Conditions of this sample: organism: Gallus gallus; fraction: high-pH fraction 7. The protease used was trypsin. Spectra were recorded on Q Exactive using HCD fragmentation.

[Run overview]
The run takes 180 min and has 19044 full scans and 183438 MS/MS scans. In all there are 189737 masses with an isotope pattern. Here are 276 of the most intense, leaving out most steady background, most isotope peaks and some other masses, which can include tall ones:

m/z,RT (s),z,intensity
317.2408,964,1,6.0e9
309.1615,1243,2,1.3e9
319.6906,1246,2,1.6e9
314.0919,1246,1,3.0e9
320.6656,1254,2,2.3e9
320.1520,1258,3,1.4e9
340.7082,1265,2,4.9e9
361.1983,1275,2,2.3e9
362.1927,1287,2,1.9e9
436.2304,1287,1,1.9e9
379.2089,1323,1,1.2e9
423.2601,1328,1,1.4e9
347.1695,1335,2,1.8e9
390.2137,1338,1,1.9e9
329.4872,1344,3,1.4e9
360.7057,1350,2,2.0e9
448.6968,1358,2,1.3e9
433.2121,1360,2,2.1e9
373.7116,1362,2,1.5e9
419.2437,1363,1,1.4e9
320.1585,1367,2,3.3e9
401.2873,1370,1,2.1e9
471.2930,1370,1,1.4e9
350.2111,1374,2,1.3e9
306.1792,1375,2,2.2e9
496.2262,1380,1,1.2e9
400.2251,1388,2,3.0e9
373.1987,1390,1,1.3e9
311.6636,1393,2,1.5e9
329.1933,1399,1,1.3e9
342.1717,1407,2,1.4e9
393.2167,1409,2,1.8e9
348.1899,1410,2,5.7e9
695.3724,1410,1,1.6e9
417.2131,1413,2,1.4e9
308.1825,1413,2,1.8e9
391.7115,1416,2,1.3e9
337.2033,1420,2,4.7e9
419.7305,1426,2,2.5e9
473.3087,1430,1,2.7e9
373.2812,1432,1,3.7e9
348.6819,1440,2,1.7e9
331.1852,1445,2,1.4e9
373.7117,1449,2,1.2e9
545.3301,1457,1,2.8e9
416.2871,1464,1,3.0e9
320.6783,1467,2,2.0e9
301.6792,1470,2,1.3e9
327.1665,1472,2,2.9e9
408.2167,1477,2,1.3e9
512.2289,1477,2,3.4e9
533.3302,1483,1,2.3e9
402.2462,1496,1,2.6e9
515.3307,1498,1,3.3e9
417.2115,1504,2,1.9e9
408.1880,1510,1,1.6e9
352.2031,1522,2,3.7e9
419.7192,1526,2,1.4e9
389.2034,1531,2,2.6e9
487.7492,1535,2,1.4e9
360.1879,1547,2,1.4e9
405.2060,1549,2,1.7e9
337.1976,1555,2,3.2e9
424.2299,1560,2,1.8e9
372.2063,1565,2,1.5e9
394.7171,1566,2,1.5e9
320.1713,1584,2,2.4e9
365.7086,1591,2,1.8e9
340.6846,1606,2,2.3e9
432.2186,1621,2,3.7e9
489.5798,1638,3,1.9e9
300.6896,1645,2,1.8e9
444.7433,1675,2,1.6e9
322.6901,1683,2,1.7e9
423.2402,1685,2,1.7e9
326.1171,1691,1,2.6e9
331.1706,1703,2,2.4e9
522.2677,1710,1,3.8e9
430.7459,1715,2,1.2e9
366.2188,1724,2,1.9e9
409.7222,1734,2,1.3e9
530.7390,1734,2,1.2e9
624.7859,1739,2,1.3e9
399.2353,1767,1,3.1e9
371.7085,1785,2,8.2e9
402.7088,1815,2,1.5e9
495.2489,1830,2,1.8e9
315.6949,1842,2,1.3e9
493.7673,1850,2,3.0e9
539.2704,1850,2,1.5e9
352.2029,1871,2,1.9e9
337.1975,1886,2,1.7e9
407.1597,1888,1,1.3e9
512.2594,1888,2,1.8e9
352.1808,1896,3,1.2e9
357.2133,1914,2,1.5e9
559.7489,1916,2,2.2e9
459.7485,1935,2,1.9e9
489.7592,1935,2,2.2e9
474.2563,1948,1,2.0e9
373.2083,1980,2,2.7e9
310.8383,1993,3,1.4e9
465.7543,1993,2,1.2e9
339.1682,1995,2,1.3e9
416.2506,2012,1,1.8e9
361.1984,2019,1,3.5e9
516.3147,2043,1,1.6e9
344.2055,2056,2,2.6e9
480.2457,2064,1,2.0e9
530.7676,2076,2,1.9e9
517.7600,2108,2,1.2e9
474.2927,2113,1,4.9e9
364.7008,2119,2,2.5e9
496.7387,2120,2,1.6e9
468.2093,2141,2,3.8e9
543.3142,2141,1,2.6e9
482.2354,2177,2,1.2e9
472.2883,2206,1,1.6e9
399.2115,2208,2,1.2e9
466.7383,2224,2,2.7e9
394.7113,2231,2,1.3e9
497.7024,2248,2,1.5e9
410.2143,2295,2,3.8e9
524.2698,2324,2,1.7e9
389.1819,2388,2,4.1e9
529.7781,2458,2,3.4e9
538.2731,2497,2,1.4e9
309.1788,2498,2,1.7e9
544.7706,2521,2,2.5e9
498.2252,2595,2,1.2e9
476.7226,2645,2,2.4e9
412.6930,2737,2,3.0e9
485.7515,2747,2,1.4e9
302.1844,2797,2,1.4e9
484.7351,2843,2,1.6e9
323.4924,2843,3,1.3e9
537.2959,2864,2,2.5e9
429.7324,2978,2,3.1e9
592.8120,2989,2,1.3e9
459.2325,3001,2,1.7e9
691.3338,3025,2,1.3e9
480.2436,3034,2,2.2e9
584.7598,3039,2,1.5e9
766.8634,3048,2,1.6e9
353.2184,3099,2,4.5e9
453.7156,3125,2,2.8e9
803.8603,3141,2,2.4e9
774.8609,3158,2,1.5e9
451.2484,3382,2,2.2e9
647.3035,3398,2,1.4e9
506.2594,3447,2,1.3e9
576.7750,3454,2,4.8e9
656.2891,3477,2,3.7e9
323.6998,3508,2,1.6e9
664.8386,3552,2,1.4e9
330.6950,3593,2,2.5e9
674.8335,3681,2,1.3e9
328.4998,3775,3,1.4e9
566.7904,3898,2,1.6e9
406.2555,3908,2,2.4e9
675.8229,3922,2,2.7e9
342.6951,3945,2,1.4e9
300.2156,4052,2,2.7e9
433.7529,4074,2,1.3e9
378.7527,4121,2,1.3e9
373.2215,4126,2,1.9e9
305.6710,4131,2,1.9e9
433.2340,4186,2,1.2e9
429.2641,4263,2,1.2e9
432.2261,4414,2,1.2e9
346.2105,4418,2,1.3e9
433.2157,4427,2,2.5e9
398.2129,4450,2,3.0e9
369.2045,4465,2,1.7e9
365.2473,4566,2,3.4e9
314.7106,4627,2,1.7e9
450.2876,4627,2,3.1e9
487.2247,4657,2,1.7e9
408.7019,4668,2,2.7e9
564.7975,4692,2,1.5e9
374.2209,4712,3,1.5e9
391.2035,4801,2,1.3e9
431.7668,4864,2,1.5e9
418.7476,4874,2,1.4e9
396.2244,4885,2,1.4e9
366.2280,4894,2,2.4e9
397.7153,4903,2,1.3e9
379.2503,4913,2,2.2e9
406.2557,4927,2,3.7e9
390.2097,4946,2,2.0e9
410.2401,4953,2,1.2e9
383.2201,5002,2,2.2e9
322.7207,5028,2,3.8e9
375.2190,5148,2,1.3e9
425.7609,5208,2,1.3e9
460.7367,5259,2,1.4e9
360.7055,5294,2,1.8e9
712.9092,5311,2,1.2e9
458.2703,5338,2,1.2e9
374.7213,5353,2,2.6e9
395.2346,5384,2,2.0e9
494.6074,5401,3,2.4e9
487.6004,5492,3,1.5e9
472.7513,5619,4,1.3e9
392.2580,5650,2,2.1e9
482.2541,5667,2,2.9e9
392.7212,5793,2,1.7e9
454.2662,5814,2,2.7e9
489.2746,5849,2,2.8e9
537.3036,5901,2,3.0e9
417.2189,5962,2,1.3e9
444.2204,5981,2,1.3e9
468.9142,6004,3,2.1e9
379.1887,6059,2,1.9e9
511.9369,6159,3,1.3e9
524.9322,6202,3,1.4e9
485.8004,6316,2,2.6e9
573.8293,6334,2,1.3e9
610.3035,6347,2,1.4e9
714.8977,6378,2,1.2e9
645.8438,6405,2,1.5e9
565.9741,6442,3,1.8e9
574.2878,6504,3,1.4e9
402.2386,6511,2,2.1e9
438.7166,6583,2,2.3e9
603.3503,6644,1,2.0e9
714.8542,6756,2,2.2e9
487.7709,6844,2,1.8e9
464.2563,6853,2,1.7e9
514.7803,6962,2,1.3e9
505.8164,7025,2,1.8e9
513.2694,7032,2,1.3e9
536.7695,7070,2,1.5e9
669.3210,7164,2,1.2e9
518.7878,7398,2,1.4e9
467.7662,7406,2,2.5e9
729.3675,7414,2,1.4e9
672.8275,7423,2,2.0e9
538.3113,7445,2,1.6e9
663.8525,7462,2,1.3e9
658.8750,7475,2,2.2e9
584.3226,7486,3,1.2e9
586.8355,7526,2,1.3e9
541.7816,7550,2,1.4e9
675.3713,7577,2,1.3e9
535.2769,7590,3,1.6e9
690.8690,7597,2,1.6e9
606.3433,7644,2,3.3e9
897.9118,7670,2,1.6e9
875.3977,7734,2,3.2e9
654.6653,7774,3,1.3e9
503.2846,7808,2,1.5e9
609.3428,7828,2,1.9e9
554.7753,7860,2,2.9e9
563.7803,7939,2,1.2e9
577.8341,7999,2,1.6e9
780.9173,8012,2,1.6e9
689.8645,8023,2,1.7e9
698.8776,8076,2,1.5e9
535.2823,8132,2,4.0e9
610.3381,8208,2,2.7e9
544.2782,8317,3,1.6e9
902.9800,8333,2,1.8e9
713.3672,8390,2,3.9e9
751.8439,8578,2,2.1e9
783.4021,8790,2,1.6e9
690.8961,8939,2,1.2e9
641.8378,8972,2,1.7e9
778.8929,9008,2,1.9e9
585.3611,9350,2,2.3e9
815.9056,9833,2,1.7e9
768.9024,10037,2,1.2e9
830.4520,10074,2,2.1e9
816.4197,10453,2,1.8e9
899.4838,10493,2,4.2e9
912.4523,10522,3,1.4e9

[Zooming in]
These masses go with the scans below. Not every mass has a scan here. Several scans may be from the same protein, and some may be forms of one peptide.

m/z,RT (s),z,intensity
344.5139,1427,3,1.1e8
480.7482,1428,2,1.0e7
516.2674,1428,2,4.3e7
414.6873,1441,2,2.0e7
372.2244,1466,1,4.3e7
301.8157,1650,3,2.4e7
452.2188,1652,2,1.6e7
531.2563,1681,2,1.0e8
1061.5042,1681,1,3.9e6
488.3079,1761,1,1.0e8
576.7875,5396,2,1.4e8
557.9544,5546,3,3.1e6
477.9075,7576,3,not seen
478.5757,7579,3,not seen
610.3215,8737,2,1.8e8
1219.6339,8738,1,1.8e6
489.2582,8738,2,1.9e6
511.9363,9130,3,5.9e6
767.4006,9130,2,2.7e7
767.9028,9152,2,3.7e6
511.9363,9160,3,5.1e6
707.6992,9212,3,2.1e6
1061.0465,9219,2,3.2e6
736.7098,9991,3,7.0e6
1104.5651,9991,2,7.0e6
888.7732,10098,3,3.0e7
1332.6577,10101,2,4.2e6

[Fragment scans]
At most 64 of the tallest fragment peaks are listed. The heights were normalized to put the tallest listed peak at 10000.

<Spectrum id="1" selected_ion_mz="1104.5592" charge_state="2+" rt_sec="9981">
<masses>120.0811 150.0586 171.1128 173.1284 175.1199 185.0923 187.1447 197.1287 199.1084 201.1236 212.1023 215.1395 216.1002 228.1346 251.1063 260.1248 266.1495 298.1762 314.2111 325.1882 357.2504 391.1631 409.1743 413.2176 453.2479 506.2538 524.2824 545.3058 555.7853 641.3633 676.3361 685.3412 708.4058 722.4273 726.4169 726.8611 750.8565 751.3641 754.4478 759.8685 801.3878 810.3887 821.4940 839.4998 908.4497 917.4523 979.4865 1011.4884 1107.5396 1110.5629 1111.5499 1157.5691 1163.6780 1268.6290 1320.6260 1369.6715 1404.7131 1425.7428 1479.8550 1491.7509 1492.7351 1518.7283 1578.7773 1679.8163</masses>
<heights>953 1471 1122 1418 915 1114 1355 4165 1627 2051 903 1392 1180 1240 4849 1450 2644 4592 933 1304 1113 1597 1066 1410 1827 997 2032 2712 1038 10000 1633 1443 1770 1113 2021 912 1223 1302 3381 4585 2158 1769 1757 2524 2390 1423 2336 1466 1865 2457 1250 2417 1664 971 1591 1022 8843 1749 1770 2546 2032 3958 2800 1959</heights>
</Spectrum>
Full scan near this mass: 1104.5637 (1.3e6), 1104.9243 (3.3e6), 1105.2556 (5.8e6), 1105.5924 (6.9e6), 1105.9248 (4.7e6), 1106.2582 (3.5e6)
Peak labels:
F immonium 120.0811
a(2) 173.1284
y(1) 175.1199
b(2) 201.1236
internal-PSL 298.1762
b(3) 314.2111
y(5) 545.3058
y(8) 908.4497
y(9) 979.4865
y(10) 1107.5396
y(13) 1404.7131
y(14) 1491.7509
y(15) 1578.7773
y(16) 1679.8163
Interpretation: SILNTTSSPSLQAFTDGALER (99%)

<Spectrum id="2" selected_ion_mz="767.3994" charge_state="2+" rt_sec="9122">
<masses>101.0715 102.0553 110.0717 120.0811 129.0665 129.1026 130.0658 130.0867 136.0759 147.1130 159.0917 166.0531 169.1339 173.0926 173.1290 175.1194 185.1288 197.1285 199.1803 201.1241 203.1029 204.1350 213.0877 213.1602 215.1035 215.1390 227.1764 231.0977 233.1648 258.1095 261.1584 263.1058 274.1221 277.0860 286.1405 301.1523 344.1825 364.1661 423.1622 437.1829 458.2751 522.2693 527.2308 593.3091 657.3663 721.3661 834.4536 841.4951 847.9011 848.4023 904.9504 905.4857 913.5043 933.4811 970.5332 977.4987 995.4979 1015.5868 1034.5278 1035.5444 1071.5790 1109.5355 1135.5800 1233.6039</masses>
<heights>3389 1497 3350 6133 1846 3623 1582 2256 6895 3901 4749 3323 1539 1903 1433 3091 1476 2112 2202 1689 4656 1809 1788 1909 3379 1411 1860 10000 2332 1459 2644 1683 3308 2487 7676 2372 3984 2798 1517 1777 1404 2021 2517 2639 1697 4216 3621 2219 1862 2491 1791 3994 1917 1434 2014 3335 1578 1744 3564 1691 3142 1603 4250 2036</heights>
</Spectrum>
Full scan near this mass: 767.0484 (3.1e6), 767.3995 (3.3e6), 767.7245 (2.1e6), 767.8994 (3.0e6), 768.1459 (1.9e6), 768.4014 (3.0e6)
Peak labels:
Q immonium 101.0715
E immonium 102.0553
y(1) 175.1194
b(2) 215.1035
b(3) 286.1405
internal-QAT 301.1523
internal-LTE 344.1825
y(4)-CH4SO 458.2751
y(4) 522.2693
y(5) 593.3091
y(6)-CH4SO 657.3663
y(6) 721.3661
y(7) 834.4536
y(8)-CH4SO 841.4951
y(8) 905.4857
y(9)-CH4SO 970.5332
b(10)-NH3 995.4979
y(9) 1034.5278
y(10)-CH4SO 1071.5790
y(10) 1135.5800
Interpretation: VDALTEALQATVM[+15.9949]R (99%)

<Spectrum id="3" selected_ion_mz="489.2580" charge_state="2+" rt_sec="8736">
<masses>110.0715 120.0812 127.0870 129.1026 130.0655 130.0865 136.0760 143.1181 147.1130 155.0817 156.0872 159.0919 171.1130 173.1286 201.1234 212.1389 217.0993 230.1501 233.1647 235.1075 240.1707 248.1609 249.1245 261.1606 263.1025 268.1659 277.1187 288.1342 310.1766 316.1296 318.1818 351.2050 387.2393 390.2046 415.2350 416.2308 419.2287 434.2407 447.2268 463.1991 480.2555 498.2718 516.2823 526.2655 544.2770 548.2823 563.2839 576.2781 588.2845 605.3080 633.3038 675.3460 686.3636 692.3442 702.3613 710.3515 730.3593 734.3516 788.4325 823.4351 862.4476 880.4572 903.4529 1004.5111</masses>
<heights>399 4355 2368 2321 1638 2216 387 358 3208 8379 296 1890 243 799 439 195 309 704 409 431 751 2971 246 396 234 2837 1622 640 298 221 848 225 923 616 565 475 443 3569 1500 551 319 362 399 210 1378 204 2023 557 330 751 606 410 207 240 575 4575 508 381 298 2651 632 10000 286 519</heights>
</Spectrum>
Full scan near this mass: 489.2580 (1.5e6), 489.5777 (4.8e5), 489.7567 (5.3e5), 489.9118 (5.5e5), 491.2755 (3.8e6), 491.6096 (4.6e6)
Peak labels:
F immonium 120.0812
a(2) 127.0870
y(1)-H2O 129.1026
y(1)-NH3 130.0865
internal-GL-CO 143.1181
y(1) 147.1130
b(2) 155.0817
b(2) isotope 156.0872
W immonium 159.0919
internal-GL 171.1130
y(2)-H2O 230.1501
internal-LF-CO 233.1647
a(3) 240.1707
y(2) 248.1609
internal-FE-CO 249.1245
internal-LF 261.1606
b(3) 268.1659
internal-FE 277.1187
internal-WT 288.1342
internal-EW 316.1296
internal-GLF 318.1818
a(4) 387.2393
internal-LFE 390.2046
b(4) 415.2350
y(3)-H2O 416.2308
y(3) 434.2407
internal-GLFE 447.2268
internal-FEW 463.1991
p-H2O^2 480.2555
a(5) 516.2823
b(5)-H2O 526.2655
b(5) 544.2770
y(4) 563.2839
internal-LFEW 576.2781
y(5)-H2O 692.3442
a(6) 702.3613
y(5) 710.3515
b(6) 730.3593
y(6) 823.4351
y(7)-H2O 862.4476
y(7) 880.4572
Interpretation: PGLFEWTK (99%)

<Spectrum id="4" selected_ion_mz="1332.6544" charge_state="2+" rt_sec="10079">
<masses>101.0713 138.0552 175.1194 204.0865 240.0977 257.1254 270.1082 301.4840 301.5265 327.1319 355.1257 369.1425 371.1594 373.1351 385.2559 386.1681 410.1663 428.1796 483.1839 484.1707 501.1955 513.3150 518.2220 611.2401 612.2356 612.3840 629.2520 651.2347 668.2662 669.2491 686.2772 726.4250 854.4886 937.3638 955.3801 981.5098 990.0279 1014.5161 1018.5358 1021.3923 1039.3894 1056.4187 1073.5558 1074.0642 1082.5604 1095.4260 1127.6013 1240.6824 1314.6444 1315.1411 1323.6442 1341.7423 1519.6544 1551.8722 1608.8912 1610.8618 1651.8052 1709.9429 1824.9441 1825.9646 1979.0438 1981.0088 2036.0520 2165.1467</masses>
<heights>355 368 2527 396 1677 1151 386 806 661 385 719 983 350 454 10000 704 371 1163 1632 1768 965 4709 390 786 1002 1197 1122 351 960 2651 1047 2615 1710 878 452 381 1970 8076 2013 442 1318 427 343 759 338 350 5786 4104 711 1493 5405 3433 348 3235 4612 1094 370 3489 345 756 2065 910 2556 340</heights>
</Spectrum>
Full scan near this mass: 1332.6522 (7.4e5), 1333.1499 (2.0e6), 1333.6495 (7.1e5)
Peak labels:
a(1) 101.0713
y(1) 175.1194
b(2)-NH3 240.0977
b(2) 257.1254
internal-PGD 270.1082
internal-GPGD 327.1319
internal-QED-H2O 355.1257
b(3)-NH3 369.1425
internal-PGDT 371.1594
internal-QED 373.1351
y(3) 385.2559
b(3) 386.1681
internal-PGDTG 428.1796
b(4)-H2O 483.1839
b(4)-NH3 484.1707
b(4) 501.1955
y(4) 513.3150
b(5)-H2O 611.2401
y(5) 612.3840
b(5) 629.2520
b(6)-H2O 668.2662
b(6)-NH3 669.2491
b(6) 686.2772
y(6) 726.4250
y(7) 854.4886
b(9)-H2O 937.3638
b(9) 955.3801
y(18)-NH3^2 981.5098
y(18)^2 990.0279
y(8) 1014.5161
y(19)^2 1018.5358
b(10)-NH3 1039.3894
b(10) 1056.4187
y(20)-H2O^2 1073.5558
y(20)-NH3^2 1074.0642
y(20)^2 1082.5604
b(11)-H2O 1095.4260
y(9) 1127.6013
y(10) 1240.6824
p-H2O^2 1323.6442
y(11) 1341.7423
y(13) 1551.8722
y(14) 1608.8912
y(15) 1709.9429
y(18) 1979.0438
y(19) 2036.0520
Interpretation: QQEDQGPGDTGPLTIIC[+57.0215]QNVQPLR (99%)

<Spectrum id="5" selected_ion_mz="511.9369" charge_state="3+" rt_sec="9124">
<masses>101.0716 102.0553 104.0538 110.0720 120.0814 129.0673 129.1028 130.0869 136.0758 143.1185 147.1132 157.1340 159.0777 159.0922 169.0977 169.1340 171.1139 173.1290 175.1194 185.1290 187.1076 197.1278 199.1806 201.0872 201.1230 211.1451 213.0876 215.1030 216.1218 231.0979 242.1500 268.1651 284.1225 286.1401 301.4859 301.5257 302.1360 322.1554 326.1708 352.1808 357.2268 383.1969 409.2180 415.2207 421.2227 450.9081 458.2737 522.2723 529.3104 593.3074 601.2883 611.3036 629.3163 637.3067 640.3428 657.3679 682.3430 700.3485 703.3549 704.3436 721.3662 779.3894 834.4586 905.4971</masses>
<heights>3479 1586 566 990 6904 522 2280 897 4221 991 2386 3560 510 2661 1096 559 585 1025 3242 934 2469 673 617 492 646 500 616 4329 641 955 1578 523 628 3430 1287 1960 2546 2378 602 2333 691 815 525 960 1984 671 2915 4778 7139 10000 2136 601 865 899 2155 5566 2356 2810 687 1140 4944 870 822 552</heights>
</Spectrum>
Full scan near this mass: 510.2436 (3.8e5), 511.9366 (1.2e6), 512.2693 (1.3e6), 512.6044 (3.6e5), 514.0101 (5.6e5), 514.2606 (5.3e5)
The same neutral mass as scan 2, at another charge and at about the same time. Recurring here: that scan's b(2), b(3), y(1), y(4), y(5), y(6), y(7) and y(8).
Peak labels:
Q immonium 101.0716
E immonium 102.0553
M immonium 104.0538
internal-AL-CO 157.1340
internal-TV-CO 173.1290
y(1) 175.1194
internal-AL 185.1290
a(2) 187.1076
internal-EA 201.0872
internal-TV 201.1230
internal-TE-H2O 213.0876
b(2) 215.1030
internal-TE 231.0979
internal-LQ 242.1500
internal-TEA-H2O 284.1225
b(3) 286.1401
internal-TEA 302.1360
y(2) 322.1554
y(6)-H2O^2 352.1808
y(3)-CH4SO 357.2268
y(7)-NH3^2 409.2180
internal-ALTE 415.2207
y(3) 421.2227
y(4)-CH4SO 458.2737
y(4) 522.2723
y(5)-CH4SO 529.3104
y(5) 593.3074
b(6)-H2O 611.3036
b(6) 629.3163
y(6)-CH4SO 657.3679
b(7)-H2O 682.3430
b(7) 700.3485
y(6)-H2O 703.3549
y(6)-NH3 704.3436
y(6) 721.3662
y(7) 834.4586
y(8) 905.4971
Interpretation: VDALTEALQATVM[+15.9949]R (99%)

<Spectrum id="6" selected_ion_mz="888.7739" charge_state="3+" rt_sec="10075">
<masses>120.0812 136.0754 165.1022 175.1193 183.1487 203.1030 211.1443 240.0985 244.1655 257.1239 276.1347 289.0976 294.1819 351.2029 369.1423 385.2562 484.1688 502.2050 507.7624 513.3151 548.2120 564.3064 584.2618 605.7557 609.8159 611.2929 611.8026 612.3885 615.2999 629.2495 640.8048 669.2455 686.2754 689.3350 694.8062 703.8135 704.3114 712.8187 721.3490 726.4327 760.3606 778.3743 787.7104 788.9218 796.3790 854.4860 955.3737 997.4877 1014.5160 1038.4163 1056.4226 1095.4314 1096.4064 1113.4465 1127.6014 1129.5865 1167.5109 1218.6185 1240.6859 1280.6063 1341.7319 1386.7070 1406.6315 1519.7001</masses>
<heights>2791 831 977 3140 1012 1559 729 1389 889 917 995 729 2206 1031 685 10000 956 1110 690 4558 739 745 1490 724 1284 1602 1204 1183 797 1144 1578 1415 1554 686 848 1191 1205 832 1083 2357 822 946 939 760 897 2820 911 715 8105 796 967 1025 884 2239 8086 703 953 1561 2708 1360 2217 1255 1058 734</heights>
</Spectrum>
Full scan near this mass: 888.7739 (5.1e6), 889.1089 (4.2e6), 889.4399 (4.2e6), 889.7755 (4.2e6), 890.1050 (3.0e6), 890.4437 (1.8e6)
Same neutral mass as scan 4, in a different charge state and at about the same time. Recurring here: scan 4's y(4), y(5), y(6), y(7), y(8), y(9), y(10) and y(11).
Peak labels:
y(1) 175.1193
internal-PL-CO 183.1487
internal-PL 211.1443
b(2)-NH3 240.0985
b(2) 257.1239
internal-C[+57.0215]Q 289.0976
b(3)-NH3 369.1423
y(3) 385.2562
b(4)-NH3 484.1688
internal-C[+57.0215]QNV 502.2050
y(8)^2 507.7624
y(4) 513.3151
y(9)^2 564.3064
y(5) 612.3885
b(5) 629.2495
b(6)-NH3 669.2455
b(6) 686.2754
y(6) 726.4327
y(7) 854.4860
b(9) 955.3737
y(8)-NH3 997.4877
y(8) 1014.5160
b(10)-H2O 1038.4163
b(10) 1056.4226
b(11)-H2O 1095.4314
b(11) 1113.4465
y(9) 1127.6014
y(10) 1240.6859
y(11) 1341.7319
b(14)-H2O 1406.6315
b(15)-H2O 1519.7001
Interpretation: QQEDQGPGDTGPLTIIC[+57.0215]QNVQPLR (99%)

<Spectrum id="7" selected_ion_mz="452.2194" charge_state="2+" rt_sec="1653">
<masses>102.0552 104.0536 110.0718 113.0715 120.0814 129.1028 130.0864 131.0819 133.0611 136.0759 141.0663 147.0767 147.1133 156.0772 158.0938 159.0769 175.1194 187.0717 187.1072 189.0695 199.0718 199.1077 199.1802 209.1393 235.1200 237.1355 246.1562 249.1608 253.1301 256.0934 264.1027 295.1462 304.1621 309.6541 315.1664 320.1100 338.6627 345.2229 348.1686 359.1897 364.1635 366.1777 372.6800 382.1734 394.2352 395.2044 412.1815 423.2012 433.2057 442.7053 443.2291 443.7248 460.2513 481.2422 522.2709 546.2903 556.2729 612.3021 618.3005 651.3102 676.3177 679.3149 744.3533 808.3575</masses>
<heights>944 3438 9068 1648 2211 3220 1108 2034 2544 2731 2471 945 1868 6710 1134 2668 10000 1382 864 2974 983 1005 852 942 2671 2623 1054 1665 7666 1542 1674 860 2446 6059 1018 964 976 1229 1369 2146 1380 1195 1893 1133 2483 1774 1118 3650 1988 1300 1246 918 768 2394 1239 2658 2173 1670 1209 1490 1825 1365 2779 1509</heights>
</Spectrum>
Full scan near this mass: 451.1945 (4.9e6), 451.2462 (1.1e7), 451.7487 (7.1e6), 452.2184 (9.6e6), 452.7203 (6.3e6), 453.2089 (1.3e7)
Peak labels:
E immonium 102.0552
H immonium 110.0718
y(1) 156.0772
a(2) 159.0769
b(2) 187.0717
y(2)-H2O 235.1200
y(2) 253.1301
y(5)^2 309.6541
internal-HVE-H2O 348.1686
y(6)^2 359.1897
y(3)-H2O 364.1635
internal-HVE 366.1777
y(3) 382.1734
a(4) 395.2044
b(4) 423.2012
y(4) 481.2422
b(5) 522.2709
y(5) 618.3005
b(6) 651.3102
Interpretation: ADVHVEPH (99%)

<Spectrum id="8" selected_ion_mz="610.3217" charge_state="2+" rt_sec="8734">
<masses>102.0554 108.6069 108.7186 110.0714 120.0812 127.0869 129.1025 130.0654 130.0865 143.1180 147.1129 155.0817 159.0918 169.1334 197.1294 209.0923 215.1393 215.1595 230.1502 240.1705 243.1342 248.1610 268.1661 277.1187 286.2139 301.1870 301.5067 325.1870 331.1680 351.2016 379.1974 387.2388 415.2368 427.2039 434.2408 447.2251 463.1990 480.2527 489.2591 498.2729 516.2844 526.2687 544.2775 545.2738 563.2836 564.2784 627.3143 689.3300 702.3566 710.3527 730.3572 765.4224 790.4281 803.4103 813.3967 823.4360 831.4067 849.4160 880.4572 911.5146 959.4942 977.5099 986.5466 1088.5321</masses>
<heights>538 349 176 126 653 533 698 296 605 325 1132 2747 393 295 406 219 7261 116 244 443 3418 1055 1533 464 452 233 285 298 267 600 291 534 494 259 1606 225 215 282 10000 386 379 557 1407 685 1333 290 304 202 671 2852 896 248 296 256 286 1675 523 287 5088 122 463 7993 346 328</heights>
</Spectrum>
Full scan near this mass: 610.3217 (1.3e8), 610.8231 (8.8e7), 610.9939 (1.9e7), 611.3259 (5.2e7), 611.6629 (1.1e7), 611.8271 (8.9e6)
Relative to scan 3, this peptide measures about 242.13 Da heavier. The two peak together, so the shorter may have broken off the longer in the ion source. The peaks in common include scan 3's y(1), y(2), y(3), y(4), y(5), y(6) and y(7).
Peak labels:
E immonium 102.0554
F immonium 120.0812
internal-PG-CO 127.0869
y(1)-H2O 129.1025
y(1)-NH3 130.0865
y(1) 147.1129
internal-PG 155.0817
W immonium 159.0918
a(2) 215.1393
y(2)-H2O 230.1502
b(2) 243.1342
y(2) 248.1610
internal-PGL 268.1661
internal-FE 277.1187
b(4)-H2O 379.1974
internal-PGLF 415.2368
y(3) 434.2408
internal-GLFE 447.2251
internal-FEW 463.1990
y(8)-H2O^2 480.2527
y(8)^2 489.2591
internal-PGLFE 544.2775
y(4)-H2O 545.2738
y(4) 563.2836
y(5) 710.3527
internal-PGLFEW 730.3572
y(6) 823.4360
y(7) 880.4572
y(8)-H2O 959.4942
y(8) 977.5099
Interpretation: IEPGLFEWTK (99%)

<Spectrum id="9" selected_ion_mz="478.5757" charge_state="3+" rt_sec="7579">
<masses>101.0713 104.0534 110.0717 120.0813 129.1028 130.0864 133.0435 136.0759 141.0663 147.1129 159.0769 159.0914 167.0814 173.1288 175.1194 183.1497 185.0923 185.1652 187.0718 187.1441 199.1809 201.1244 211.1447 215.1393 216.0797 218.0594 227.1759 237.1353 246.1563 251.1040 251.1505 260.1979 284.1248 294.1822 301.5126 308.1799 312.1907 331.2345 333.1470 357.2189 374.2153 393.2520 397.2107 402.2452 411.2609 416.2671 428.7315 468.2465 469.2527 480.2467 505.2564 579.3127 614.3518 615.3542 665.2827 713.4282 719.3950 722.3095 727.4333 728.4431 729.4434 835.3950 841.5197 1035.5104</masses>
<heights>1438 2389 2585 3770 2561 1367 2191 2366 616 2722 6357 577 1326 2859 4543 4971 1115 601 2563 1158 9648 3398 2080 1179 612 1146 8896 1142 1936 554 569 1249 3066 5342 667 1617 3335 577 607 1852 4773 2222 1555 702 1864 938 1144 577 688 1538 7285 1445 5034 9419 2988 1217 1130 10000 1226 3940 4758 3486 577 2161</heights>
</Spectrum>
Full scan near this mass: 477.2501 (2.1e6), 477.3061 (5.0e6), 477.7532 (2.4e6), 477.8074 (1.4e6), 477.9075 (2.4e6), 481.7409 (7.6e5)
Peak labels:
Q immonium 101.0713
M immonium 104.0534
C(cam) immonium 133.0435
a(2) 159.0769
y(1) 175.1194
b(2) 187.0718
y(2) 246.1563
b(3) 284.1248
internal-PIT-H2O 294.1822
internal-PIT 312.1907
y(5)^2 333.1470
y(3) 374.2153
b(4) 397.2107
internal-PITV 411.2609
b(5)-H2O 480.2467
y(4) 505.2564
b(6)-H2O 579.3127
y(5) 665.2827
y(6) 722.3095
y(7) 835.3950
y(9) 1035.5104
Interpretation: DAPITVLGC[+57.0215]MQAR at M+2 (99%)

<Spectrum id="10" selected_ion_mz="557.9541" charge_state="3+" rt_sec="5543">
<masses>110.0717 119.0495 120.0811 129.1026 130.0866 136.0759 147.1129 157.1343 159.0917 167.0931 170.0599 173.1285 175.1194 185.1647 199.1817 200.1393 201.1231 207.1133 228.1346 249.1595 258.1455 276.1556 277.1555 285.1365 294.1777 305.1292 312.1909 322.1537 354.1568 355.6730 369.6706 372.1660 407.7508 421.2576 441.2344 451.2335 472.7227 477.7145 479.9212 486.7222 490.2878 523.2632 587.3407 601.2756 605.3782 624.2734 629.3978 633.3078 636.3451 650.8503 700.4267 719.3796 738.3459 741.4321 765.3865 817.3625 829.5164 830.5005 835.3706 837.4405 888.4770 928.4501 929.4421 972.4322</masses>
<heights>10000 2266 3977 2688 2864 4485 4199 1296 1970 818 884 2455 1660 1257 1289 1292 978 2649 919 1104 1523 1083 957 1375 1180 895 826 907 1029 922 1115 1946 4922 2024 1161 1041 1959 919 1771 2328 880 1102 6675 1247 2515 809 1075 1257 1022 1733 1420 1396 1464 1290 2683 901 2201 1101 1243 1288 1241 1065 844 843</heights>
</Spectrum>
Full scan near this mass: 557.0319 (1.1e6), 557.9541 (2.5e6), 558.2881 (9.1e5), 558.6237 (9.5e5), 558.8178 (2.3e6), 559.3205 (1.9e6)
Peak labels:
H immonium 110.0717
F immonium 120.0811
y(1)-H2O 129.1026
y(1)-NH3 130.0866
Y immonium 136.0759
y(1) 147.1129
a(2) 207.1133
y(2)-H2O 258.1455
y(2) 276.1556
internal-HF 285.1365
y(5)^2 294.1777
internal-LPT 312.1909
b(3)-H2O 354.1568
b(3) 372.1660
internal-PTLE 441.2344
b(8)-H2O^2 477.7145
y(12)^3 479.9212
b(8)^2 486.7222
y(4) 490.2878
y(5) 587.3407
b(11)-H2O^2 633.3078
y(11)^2 650.8503
y(6) 700.4267
y(12)^2 719.3796
b(7)-H2O 817.3625
b(7) 835.3706
b(8) 972.4322
Interpretation: AYHFQTSHLPTLEK (99%)

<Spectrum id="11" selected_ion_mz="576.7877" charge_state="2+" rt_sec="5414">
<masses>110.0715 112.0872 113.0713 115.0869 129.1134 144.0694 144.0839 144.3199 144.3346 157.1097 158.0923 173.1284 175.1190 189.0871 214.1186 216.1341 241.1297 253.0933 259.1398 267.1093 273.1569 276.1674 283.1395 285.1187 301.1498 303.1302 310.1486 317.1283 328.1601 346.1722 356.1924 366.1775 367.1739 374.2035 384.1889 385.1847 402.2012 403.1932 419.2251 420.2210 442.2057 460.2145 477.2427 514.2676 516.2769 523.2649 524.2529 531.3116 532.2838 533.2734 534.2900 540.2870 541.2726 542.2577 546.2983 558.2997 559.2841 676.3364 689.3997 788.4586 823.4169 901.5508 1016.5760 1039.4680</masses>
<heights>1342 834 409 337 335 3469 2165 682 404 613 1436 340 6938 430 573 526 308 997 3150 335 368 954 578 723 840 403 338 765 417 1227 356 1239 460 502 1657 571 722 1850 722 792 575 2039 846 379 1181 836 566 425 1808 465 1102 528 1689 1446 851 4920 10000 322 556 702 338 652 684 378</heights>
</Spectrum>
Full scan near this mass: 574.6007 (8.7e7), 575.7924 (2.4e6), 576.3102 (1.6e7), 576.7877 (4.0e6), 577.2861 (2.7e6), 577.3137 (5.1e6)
Peak labels:
a(2) 173.1284
y(2)-H2O 216.1341
b(4) 477.2427
y(5) 676.3364
y(6) 823.4169
y(8) 1039.4680
Interpretation: LSEFWQQSK (90%)

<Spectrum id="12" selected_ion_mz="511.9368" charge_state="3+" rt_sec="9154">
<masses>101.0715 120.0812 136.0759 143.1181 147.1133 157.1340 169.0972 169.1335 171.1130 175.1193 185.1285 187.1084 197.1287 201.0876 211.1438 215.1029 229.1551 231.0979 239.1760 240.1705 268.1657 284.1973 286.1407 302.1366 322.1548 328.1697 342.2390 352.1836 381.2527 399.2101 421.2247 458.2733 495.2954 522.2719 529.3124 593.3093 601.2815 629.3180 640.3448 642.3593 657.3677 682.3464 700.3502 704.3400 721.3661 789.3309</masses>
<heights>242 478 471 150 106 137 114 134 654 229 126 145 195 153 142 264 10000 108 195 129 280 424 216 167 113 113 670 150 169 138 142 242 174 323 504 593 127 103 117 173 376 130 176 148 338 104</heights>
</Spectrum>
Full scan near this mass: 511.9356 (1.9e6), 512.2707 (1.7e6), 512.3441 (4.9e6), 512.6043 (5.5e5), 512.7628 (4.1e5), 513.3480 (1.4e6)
The same precursor as scan 5. The peaks in common include scan 5's b(6), b(7), y(1), y(2), y(3), y(4), y(5) and y(6).
Peak labels:
Q immonium 101.0715
y(1) 175.1193
a(2) 187.1084
b(2) 215.1029
b(3) 286.1407
y(2) 322.1548
y(6)-H2O^2 352.1836
y(3) 421.2247
y(4)-CH4SO 458.2733
y(4) 522.2719
y(5)-CH4SO 529.3124
y(5) 593.3093
b(6) 629.3180
y(6)-CH4SO 657.3677
b(7)-H2O 682.3464
b(7) 700.3502
y(6)-NH3 704.3400
y(6) 721.3661
Interpretation: VDALTEALQATVM[+15.9949]R (99%)

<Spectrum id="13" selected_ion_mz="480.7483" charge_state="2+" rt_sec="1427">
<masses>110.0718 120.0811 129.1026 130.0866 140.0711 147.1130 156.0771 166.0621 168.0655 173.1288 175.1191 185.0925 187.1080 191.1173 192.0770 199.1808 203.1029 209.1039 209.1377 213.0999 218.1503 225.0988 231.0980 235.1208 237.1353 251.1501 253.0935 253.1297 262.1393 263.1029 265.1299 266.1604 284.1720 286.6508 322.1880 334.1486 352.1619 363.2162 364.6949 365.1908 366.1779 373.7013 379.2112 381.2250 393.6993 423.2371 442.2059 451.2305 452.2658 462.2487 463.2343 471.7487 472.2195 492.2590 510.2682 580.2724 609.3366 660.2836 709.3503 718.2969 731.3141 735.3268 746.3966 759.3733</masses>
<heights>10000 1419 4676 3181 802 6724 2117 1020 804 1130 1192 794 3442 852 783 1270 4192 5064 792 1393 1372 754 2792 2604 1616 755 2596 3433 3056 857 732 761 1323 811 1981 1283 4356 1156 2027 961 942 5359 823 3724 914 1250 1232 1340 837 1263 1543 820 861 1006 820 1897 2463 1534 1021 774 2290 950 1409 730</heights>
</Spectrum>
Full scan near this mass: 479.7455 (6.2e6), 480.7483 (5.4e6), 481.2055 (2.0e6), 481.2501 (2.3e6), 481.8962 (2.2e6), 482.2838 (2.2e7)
Peak labels:
H immonium 110.0718
y(1)-H2O 129.1026
y(1)-NH3 130.0866
y(1) 147.1130
a(2) 187.1080
internal-PH 235.1208
internal-VH 237.1353
y(2)-H2O 266.1604
y(2) 284.1720
b(3)-H2O 334.1486
b(3) 352.1619
y(3)-H2O 363.2162
y(6)-H2O^2 364.6949
y(6)-NH3^2 365.1908
internal-HVE 366.1779
y(6)^2 373.7013
y(3) 381.2250
y(7)^2 423.2371
b(4) 451.2305
internal-HVEP 463.2343
p-H2O^2 471.7487
y(4)-H2O 492.2590
y(4) 510.2682
b(5) 580.2724
y(5) 609.3366
y(6) 746.3966
Interpretation: DVHVEPHK (99%)

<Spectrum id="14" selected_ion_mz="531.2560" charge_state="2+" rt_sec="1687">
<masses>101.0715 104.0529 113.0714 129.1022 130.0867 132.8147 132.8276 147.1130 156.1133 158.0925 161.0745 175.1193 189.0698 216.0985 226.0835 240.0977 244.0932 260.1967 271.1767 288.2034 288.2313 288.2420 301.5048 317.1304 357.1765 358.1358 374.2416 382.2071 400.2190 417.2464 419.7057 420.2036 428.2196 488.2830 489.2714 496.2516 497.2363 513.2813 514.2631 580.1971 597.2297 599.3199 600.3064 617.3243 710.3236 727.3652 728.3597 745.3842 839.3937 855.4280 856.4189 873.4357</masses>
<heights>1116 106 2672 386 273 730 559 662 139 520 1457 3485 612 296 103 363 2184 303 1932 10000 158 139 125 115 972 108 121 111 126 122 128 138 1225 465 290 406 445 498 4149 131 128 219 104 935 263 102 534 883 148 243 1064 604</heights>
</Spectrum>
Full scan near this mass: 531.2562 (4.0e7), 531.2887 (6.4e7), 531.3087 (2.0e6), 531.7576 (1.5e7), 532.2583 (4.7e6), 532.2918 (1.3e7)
Peak labels:
Q immonium 101.0715
M immonium 104.0529
y(1)-H2O 129.1022
y(1)-NH3 130.0867
y(1) 147.1130
a(2) 161.0745
b(2) 189.0698
y(2) 260.1967
b(3) 317.1304
internal-ENN 358.1358
y(3) 374.2416
y(7)-H2O^2 428.2196
y(4) 488.2830
y(5)-H2O 599.3199
y(5)-NH3 600.3064
y(5) 617.3243
y(6)-H2O 727.3652
y(6)-NH3 728.3597
y(6) 745.3842
y(7)-H2O 855.4280
y(7)-NH3 856.4189
y(7) 873.4357
Interpretation: GMQQENNLK (99%)

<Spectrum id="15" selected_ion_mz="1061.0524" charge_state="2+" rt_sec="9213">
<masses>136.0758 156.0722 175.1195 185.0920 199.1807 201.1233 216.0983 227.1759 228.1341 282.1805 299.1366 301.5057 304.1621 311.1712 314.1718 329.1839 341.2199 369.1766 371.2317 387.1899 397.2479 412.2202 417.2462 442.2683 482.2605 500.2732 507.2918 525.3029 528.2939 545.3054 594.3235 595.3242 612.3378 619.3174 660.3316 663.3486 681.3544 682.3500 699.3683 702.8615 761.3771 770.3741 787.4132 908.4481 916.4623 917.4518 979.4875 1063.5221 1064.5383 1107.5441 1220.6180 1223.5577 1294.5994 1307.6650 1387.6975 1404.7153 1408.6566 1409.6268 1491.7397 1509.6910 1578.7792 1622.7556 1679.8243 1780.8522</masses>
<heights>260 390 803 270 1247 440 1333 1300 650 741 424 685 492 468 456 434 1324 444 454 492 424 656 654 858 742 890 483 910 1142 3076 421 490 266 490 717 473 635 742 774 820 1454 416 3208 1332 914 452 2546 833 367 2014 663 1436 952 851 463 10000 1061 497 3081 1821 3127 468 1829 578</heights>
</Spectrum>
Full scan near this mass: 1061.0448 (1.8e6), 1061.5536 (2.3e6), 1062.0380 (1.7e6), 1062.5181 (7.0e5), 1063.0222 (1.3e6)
Compared with scan 1, the neutral mass is about 87.01 Da lighter. The peaks in common include that scan's y(5), y(8), y(9), y(10), y(13), y(14), y(15) and y(16).
Peak labels:
y(1) 175.1195
internal-SP 185.0920
a(2) 199.1807
internal-SL 201.1233
internal-NT 216.0983
b(2) 227.1759
internal-LN 228.1341
y(2) 304.1621
internal-LNT-H2O 311.1712
internal-ALE 314.1718
internal-LNT 329.1839
b(3) 341.2199
y(3) 417.2462
b(4) 442.2683
b(5)-H2O 525.3029
y(5) 545.3054
b(6)-H2O 612.3378
y(6) 660.3316
b(7)-H2O 699.3683
y(13)^2 702.8615
y(7) 761.3771
y(8) 908.4481
y(9) 979.4875
y(10) 1107.5441
y(12) 1307.6650
y(13)-NH3 1387.6975
y(13) 1404.7153
y(14) 1491.7397
y(15) 1578.7792
y(16) 1679.8243
Interpretation: ILNTTSSPSLQAFTDGALER (90%)

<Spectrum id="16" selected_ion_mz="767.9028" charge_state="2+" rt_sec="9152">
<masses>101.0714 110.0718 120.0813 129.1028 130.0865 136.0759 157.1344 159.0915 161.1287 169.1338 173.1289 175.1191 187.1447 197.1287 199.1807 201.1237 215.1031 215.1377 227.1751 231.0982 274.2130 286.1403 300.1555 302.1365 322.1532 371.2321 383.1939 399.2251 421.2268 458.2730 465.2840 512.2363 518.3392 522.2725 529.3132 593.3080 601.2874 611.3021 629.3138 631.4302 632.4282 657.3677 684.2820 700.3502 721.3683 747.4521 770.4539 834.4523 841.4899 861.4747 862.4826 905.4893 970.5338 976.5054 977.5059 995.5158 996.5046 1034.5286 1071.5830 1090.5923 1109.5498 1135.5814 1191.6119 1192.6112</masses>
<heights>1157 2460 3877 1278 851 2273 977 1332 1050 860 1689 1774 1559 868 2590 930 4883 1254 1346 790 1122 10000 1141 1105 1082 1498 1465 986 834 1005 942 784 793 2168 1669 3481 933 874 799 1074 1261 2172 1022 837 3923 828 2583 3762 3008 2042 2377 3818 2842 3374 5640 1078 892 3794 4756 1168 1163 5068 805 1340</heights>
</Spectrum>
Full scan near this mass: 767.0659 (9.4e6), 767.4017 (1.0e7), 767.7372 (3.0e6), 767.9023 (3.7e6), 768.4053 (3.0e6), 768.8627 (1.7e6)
Peak labels:
Q immonium 101.0714
y(1) 175.1191
b(2) 215.1031
b(3) 286.1403
internal-DAL 300.1555
internal-TEA 302.1365
y(2) 322.1532
a(4) 371.2321
b(4) 399.2251
y(3) 421.2268
y(4)-CH4SO 458.2730
y(4) 522.2725
y(5)-CH4SO 529.3132
y(5) 593.3080
b(6)-H2O 611.3021
b(6) 629.3138
y(6)-CH4SO 657.3677
b(7) 700.3502
y(6) 721.3683
y(7)-CH4SO 770.4539
y(7) 834.4523
y(8)-CH4SO 841.4899
y(8) 905.4893
y(9)-CH4SO 970.5338
b(10)-NH3 995.5158
y(9) 1034.5286
y(10)-CH4SO 1071.5830
y(10) 1135.5814
Interpretation: VDALTEALQATVM[+15.9949]R at M+1 (99%)

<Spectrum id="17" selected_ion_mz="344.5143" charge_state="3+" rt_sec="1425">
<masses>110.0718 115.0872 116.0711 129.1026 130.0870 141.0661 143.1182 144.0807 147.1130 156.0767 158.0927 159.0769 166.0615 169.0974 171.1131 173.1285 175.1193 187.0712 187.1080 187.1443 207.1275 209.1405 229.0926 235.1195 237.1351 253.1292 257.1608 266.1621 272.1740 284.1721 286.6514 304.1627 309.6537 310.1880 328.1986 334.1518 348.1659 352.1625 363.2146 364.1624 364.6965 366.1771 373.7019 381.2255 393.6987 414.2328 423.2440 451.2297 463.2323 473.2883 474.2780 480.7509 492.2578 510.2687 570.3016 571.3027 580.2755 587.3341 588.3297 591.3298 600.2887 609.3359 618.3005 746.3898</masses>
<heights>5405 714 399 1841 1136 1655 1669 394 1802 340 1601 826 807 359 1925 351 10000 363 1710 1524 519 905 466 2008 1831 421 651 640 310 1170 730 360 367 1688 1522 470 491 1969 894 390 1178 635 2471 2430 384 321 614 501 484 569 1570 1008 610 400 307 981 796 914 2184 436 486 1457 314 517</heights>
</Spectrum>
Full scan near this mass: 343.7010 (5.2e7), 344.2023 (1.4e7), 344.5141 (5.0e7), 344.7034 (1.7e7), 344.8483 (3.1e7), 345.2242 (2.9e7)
Compared with scan 13, this peptide measures about 71.04 Da heavier. The two peak together, so the shorter may have broken off the longer in the ion source. The peaks in common include that scan's y(1), y(2), y(3), y(4), y(5), y(6) and y(6)^2.
Peak labels:
H immonium 110.0718
y(1)-H2O 129.1026
y(1)-NH3 130.0870
y(1) 147.1130
a(2) 159.0769
b(2) 187.0712
y(2)-H2O 266.1621
y(2) 284.1721
internal-HVE-H2O 348.1659
internal-DVH 352.1625
y(3)-H2O 363.2146
internal-EPH 364.1624
y(6)-H2O^2 364.6965
internal-HVE 366.1771
y(6)^2 373.7019
y(3) 381.2255
y(7)-H2O^2 414.2328
internal-DVHV 451.2297
internal-HVEP 463.2323
y(8)^2 480.7509
y(4)-H2O 492.2578
y(4) 510.2687
y(5)-H2O 591.3298
y(5) 609.3359
y(6) 746.3898
Interpretation: ADVHVEPHK (99%)

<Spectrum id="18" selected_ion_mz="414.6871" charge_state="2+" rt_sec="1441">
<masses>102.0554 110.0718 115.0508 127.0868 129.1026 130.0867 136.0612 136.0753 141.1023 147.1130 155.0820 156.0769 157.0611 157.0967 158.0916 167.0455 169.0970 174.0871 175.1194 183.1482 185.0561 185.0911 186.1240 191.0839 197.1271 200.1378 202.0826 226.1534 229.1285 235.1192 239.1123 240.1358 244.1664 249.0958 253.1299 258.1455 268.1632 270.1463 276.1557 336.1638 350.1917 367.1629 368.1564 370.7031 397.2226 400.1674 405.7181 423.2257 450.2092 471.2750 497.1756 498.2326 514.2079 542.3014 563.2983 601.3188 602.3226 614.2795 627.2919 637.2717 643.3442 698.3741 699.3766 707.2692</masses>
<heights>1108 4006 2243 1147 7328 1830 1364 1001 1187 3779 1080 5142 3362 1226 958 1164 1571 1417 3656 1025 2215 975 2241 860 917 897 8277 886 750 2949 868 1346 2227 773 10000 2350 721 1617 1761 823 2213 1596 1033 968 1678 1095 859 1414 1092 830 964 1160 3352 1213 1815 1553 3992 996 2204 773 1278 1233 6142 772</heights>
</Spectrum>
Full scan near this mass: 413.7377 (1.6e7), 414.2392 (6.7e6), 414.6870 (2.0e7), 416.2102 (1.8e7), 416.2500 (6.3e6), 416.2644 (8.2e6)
Peak labels:
H immonium 110.0718
y(1) 156.0769
a(2) 174.0871
b(2)-NH3 185.0561
b(2) 202.0826
y(2)-H2O 235.1192
y(4)-NH3^2 249.0958
y(2) 253.1299
y(3) 400.1674
y(4)-CH4SO 450.2092
y(4) 514.2079
y(5)-CH4SO 563.2983
y(5) 627.2919
Interpretation: SNLNM[+15.9949]PH (99%)

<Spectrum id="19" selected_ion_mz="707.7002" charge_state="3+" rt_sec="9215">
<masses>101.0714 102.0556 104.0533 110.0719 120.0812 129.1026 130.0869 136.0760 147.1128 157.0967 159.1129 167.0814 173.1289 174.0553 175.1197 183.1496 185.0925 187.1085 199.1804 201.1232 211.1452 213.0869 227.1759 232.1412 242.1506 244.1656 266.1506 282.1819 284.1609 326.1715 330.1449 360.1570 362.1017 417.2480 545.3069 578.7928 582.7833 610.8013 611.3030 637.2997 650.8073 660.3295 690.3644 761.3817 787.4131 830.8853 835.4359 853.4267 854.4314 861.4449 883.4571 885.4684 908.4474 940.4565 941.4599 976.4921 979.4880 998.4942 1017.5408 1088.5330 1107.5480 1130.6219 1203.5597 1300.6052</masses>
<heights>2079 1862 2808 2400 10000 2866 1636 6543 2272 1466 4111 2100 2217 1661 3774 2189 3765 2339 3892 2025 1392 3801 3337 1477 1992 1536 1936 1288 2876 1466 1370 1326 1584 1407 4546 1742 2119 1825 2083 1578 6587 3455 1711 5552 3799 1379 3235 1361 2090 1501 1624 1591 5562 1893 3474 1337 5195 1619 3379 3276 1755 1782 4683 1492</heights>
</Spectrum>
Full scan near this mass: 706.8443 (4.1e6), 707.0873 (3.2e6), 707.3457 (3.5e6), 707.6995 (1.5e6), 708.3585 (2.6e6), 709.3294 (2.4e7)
Same neutral mass as scan 15, at another charge and at about the same time. Shared peaks include that scan's y(1), y(3), y(5), y(6), y(7), y(8), y(9) and y(10).
Peak labels:
Q immonium 101.0714
E immonium 102.0556
F immonium 120.0812
y(1) 175.1197
a(2) 199.1804
b(2) 227.1759
internal-GAL 242.1506
y(3) 417.2480
y(5) 545.3069
y(6) 660.3295
y(7) 761.3817
b(9)-H2O 883.4571
y(8) 908.4474
y(9) 979.4880
y(10) 1107.5480
Interpretation: ILNTTSSPSLQAFTDGALER (90%)

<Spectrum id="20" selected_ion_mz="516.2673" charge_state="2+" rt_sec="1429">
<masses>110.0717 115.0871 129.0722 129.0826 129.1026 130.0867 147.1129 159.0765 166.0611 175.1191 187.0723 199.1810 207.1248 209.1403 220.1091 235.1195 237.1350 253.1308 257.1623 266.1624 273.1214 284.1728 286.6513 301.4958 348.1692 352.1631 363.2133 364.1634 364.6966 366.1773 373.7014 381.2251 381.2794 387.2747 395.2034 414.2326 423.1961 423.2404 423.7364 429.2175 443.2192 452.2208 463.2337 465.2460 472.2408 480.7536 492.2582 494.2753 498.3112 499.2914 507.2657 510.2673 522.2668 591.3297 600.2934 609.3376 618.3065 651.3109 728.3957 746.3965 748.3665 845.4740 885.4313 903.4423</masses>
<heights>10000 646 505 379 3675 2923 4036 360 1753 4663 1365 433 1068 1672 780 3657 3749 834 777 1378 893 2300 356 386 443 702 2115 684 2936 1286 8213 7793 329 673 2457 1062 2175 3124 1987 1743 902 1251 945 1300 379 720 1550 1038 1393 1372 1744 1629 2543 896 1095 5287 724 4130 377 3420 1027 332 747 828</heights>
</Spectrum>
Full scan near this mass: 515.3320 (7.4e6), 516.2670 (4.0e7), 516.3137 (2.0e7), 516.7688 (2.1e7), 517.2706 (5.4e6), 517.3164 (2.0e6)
The same neutral mass as scan 17, at another charge and at about the same time. Recurring here: scan 17's y(1), y(2), y(3), y(4), y(5), y(6), y(6)^2 and y(8)^2.
Peak labels:
H immonium 110.0717
y(1)-H2O 129.1026
y(1)-NH3 130.0867
y(1) 147.1129
a(2) 159.0765
b(2) 187.0723
internal-PH-CO 207.1248
internal-VH-CO 209.1403
internal-PH 235.1195
internal-VH 237.1350
y(2)-H2O 266.1624
y(2) 284.1728
internal-HVE-H2O 348.1692
internal-DVH 352.1631
y(3)-H2O 363.2133
internal-EPH 364.1634
y(6)-H2O^2 364.6966
internal-HVE 366.1773
y(6)^2 373.7014
y(3) 381.2251
a(4) 395.2034
y(7)-H2O^2 414.2326
b(4) 423.1961
y(7)^2 423.2404
b(8)^2 443.2192
internal-HVEP 463.2337
internal-VHVE 465.2460
y(8)-NH3^2 472.2408
y(8)^2 480.7536
y(4)-H2O 492.2582
a(5) 494.2753
p-H2O^2 507.2657
y(4) 510.2673
b(5) 522.2668
y(5)-H2O 591.3297
y(5) 609.3376
b(6) 651.3109
y(6)-H2O 728.3957
y(6) 746.3965
b(7) 748.3665
y(7) 845.4740
b(8) 885.4313
Interpretation: ADVHVEPHK (99%)

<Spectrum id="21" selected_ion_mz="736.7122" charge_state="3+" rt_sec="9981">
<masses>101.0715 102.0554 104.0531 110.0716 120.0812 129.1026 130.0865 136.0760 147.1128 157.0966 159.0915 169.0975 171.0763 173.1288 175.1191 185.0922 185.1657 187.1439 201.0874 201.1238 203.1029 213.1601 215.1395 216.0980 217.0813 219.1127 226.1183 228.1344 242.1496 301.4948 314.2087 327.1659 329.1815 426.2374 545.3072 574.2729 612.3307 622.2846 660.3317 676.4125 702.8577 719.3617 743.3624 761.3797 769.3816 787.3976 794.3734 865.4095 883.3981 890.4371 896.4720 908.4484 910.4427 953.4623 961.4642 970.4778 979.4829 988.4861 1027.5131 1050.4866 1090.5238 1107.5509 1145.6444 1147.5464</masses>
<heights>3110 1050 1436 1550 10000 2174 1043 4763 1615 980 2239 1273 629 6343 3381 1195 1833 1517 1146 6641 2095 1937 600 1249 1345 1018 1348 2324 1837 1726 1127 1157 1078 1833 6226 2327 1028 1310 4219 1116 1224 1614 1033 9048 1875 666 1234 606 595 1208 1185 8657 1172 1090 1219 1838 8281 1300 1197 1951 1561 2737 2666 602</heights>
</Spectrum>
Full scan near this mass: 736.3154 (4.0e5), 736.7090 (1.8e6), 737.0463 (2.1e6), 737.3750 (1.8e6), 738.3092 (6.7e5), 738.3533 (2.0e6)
The same neutral mass as scan 1, at another charge and at about the same time. Shared peaks include scan 1's b(2), b(3), y(1), y(5), y(8), y(9) and y(10).
Peak labels:
Q immonium 101.0715
E immonium 102.0554
F immonium 120.0812
internal-SP-CO 157.0966
a(2) 173.1288
y(1) 175.1191
internal-SP 185.0922
b(2) 201.1238
internal-TT 203.1029
internal-NT 216.0980
internal-TD 217.0813
internal-AF 219.1127
internal-LN 228.1344
internal-LQ 242.1496
b(3) 314.2087
internal-LNT 329.1815
internal-PSLQ 426.2374
y(5) 545.3072
b(6)-H2O 612.3307
y(6) 660.3317
y(13)^2 702.8577
y(7)-H2O 743.3624
y(7) 761.3797
b(8)-NH3 787.3976
y(8)-H2O 890.4371
y(8) 908.4484
y(9)-H2O 961.4642
b(10)-H2O 970.4778
y(9) 979.4829
b(10) 988.4861
y(10)-NH3 1090.5238
y(10) 1107.5509
Interpretation: SILNTTSSPSLQAFTDGALER (99%)

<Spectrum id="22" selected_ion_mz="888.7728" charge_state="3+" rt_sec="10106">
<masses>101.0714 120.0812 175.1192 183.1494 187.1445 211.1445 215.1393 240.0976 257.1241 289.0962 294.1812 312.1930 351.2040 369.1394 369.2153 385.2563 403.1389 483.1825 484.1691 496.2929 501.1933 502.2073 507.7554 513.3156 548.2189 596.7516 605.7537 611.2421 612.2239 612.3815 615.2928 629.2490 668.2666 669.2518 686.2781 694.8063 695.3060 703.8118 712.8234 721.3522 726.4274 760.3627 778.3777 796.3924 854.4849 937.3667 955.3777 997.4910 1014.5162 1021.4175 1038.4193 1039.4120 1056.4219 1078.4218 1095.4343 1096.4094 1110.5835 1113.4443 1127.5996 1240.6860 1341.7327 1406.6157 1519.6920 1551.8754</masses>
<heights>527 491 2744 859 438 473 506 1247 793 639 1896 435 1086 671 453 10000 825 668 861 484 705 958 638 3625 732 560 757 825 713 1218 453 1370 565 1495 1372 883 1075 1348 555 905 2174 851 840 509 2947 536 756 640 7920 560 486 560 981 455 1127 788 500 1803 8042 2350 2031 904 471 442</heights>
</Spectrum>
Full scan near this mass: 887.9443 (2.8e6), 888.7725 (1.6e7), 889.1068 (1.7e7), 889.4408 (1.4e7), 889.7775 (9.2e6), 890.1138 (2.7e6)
The same neutral mass as scan 4, in a different charge state and at about the same time. Recurring here: scan 4's y(5), y(6), y(7), y(8), y(9), y(10), y(11) and y(13).
Peak labels:
a(1) 101.0714
y(1) 175.1192
internal-PL-CO 183.1494
internal-LT-CO 187.1445
internal-PL 211.1445
internal-LT 215.1393
b(2)-NH3 240.0976
b(2) 257.1241
internal-C[+57.0215]Q 289.0962
internal-PLT-H2O 294.1812
internal-PLT 312.1930
b(3)-NH3 369.1394
internal-TGPL 369.2153
y(3) 385.2563
internal-C[+57.0215]QN 403.1389
b(4)-H2O 483.1825
b(4)-NH3 484.1691
y(4)-NH3 496.2929
b(4) 501.1933
internal-C[+57.0215]QNV 502.2073
y(4) 513.3156
b(5)-H2O 611.2421
b(5)-NH3 612.2239
y(5) 612.3815
b(5) 629.2490
b(6)-H2O 668.2666
b(6)-NH3 669.2518
b(6) 686.2781
y(6) 726.4274
y(7) 854.4849
b(9)-H2O 937.3667
b(9) 955.3777
y(8)-NH3 997.4910
y(8) 1014.5162
b(10)-H2O 1038.4193
b(10) 1056.4219
b(11)-H2O 1095.4343
b(11)-NH3 1096.4094
y(9)-NH3 1110.5835
b(11) 1113.4443
y(9) 1127.5996
y(10) 1240.6860
y(11) 1341.7327
b(14)-H2O 1406.6157
b(15)-H2O 1519.6920
y(13) 1551.8754
Interpretation: QQEDQGPGDTGPLTIIC[+57.0215]QNVQPLR (99%)

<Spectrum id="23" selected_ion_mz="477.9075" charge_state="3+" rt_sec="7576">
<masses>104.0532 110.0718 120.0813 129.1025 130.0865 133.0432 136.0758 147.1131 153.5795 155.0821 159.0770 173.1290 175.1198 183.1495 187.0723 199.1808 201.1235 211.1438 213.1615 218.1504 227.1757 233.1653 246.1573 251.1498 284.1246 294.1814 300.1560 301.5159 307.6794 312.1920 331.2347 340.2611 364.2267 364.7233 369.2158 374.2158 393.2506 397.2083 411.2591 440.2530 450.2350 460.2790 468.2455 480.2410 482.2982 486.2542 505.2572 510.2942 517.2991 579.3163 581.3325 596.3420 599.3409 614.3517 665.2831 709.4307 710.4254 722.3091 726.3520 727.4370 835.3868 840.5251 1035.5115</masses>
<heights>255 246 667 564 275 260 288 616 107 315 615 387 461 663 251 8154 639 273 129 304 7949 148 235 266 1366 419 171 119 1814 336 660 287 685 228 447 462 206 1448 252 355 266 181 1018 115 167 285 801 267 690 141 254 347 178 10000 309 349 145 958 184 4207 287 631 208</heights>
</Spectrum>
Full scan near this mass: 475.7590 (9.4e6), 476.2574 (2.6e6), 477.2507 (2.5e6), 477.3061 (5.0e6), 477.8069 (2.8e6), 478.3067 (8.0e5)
Peak labels:
M immonium 104.0532
C(cam) immonium 133.0432
a(2) 159.0770
y(1) 175.1198
b(2) 187.0723
y(2) 246.1573
b(3) 284.1246
a(4) 369.2158
y(3) 374.2158
b(4) 397.2083
b(5)-H2O 480.2410
y(4) 505.2572
b(6)-H2O 579.3163
y(5) 665.2831
y(6) 722.3091
y(7) 835.3868
y(9) 1035.5115
Interpretation: DAPITVLGC[+57.0215]MQAR (90%)

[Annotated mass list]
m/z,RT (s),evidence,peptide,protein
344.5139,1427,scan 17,ADVHVEPHK,UBASH3B
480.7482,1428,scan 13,DVHVEPHK,UBASH3B
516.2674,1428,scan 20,ADVHVEPHK,UBASH3B
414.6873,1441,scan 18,SNLNM[+15.9949]PH,UBASH3B
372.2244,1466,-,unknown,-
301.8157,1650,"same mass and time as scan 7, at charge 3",ADVHVEPH,UBASH3B
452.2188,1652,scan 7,ADVHVEPH,UBASH3B
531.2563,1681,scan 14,GMQQENNLK,UBASH3B
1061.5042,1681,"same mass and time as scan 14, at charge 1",GMQQENNLK,UBASH3B
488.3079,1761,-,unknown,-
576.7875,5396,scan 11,LSEFWQQSK,UBASH3B
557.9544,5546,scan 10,AYHFQTSHLPTLEK,UBASH3B
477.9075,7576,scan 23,DAPITVLGC[+57.0215]MQAR,UBASH3B
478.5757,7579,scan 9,DAPITVLGC[+57.0215]MQAR at M+2,UBASH3B
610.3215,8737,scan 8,IEPGLFEWTK,UBASH3B
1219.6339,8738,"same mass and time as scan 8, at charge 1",IEPGLFEWTK,UBASH3B
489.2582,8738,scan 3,PGLFEWTK,UBASH3B (or a close relative)
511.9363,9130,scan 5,VDALTEALQATVM[+15.9949]R,UBASH3B
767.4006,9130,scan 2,VDALTEALQATVM[+15.9949]R,UBASH3B
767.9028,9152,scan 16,VDALTEALQATVM[+15.9949]R at M+1,UBASH3B
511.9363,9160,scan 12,VDALTEALQATVM[+15.9949]R,UBASH3B
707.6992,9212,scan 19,ILNTTSSPSLQAFTDGALER,UBASH3B
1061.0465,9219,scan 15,ILNTTSSPSLQAFTDGALER,UBASH3B
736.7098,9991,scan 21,SILNTTSSPSLQAFTDGALER,UBASH3B
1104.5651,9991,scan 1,SILNTTSSPSLQAFTDGALER,UBASH3B
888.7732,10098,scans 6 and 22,QQEDQGPGDTGPLTIIC[+57.0215]QNVQPLR,UBASH3B
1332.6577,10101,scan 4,QQEDQGPGDTGPLTIIC[+57.0215]QNVQPLR,UBASH3B

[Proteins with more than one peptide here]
- Scans 1, 2, 3, 4, 5, 6, 7, 8, 9, 10, 11, 12, 13, 14, 15, 16, 17, 18, 19, 20, 21, 22 and 23: 14 peptides of Ubiquitin associated and SH3 domain containing B (UBASH3B, A0A8V1ABG4). These scans cover residues 125-133, 161-174, 221-229, 237-250, 351-371, 373-396, 439-445, 460-472, 506-514 and 517-526 of its 671 residues. 1 of the peptides could also come from a close relative.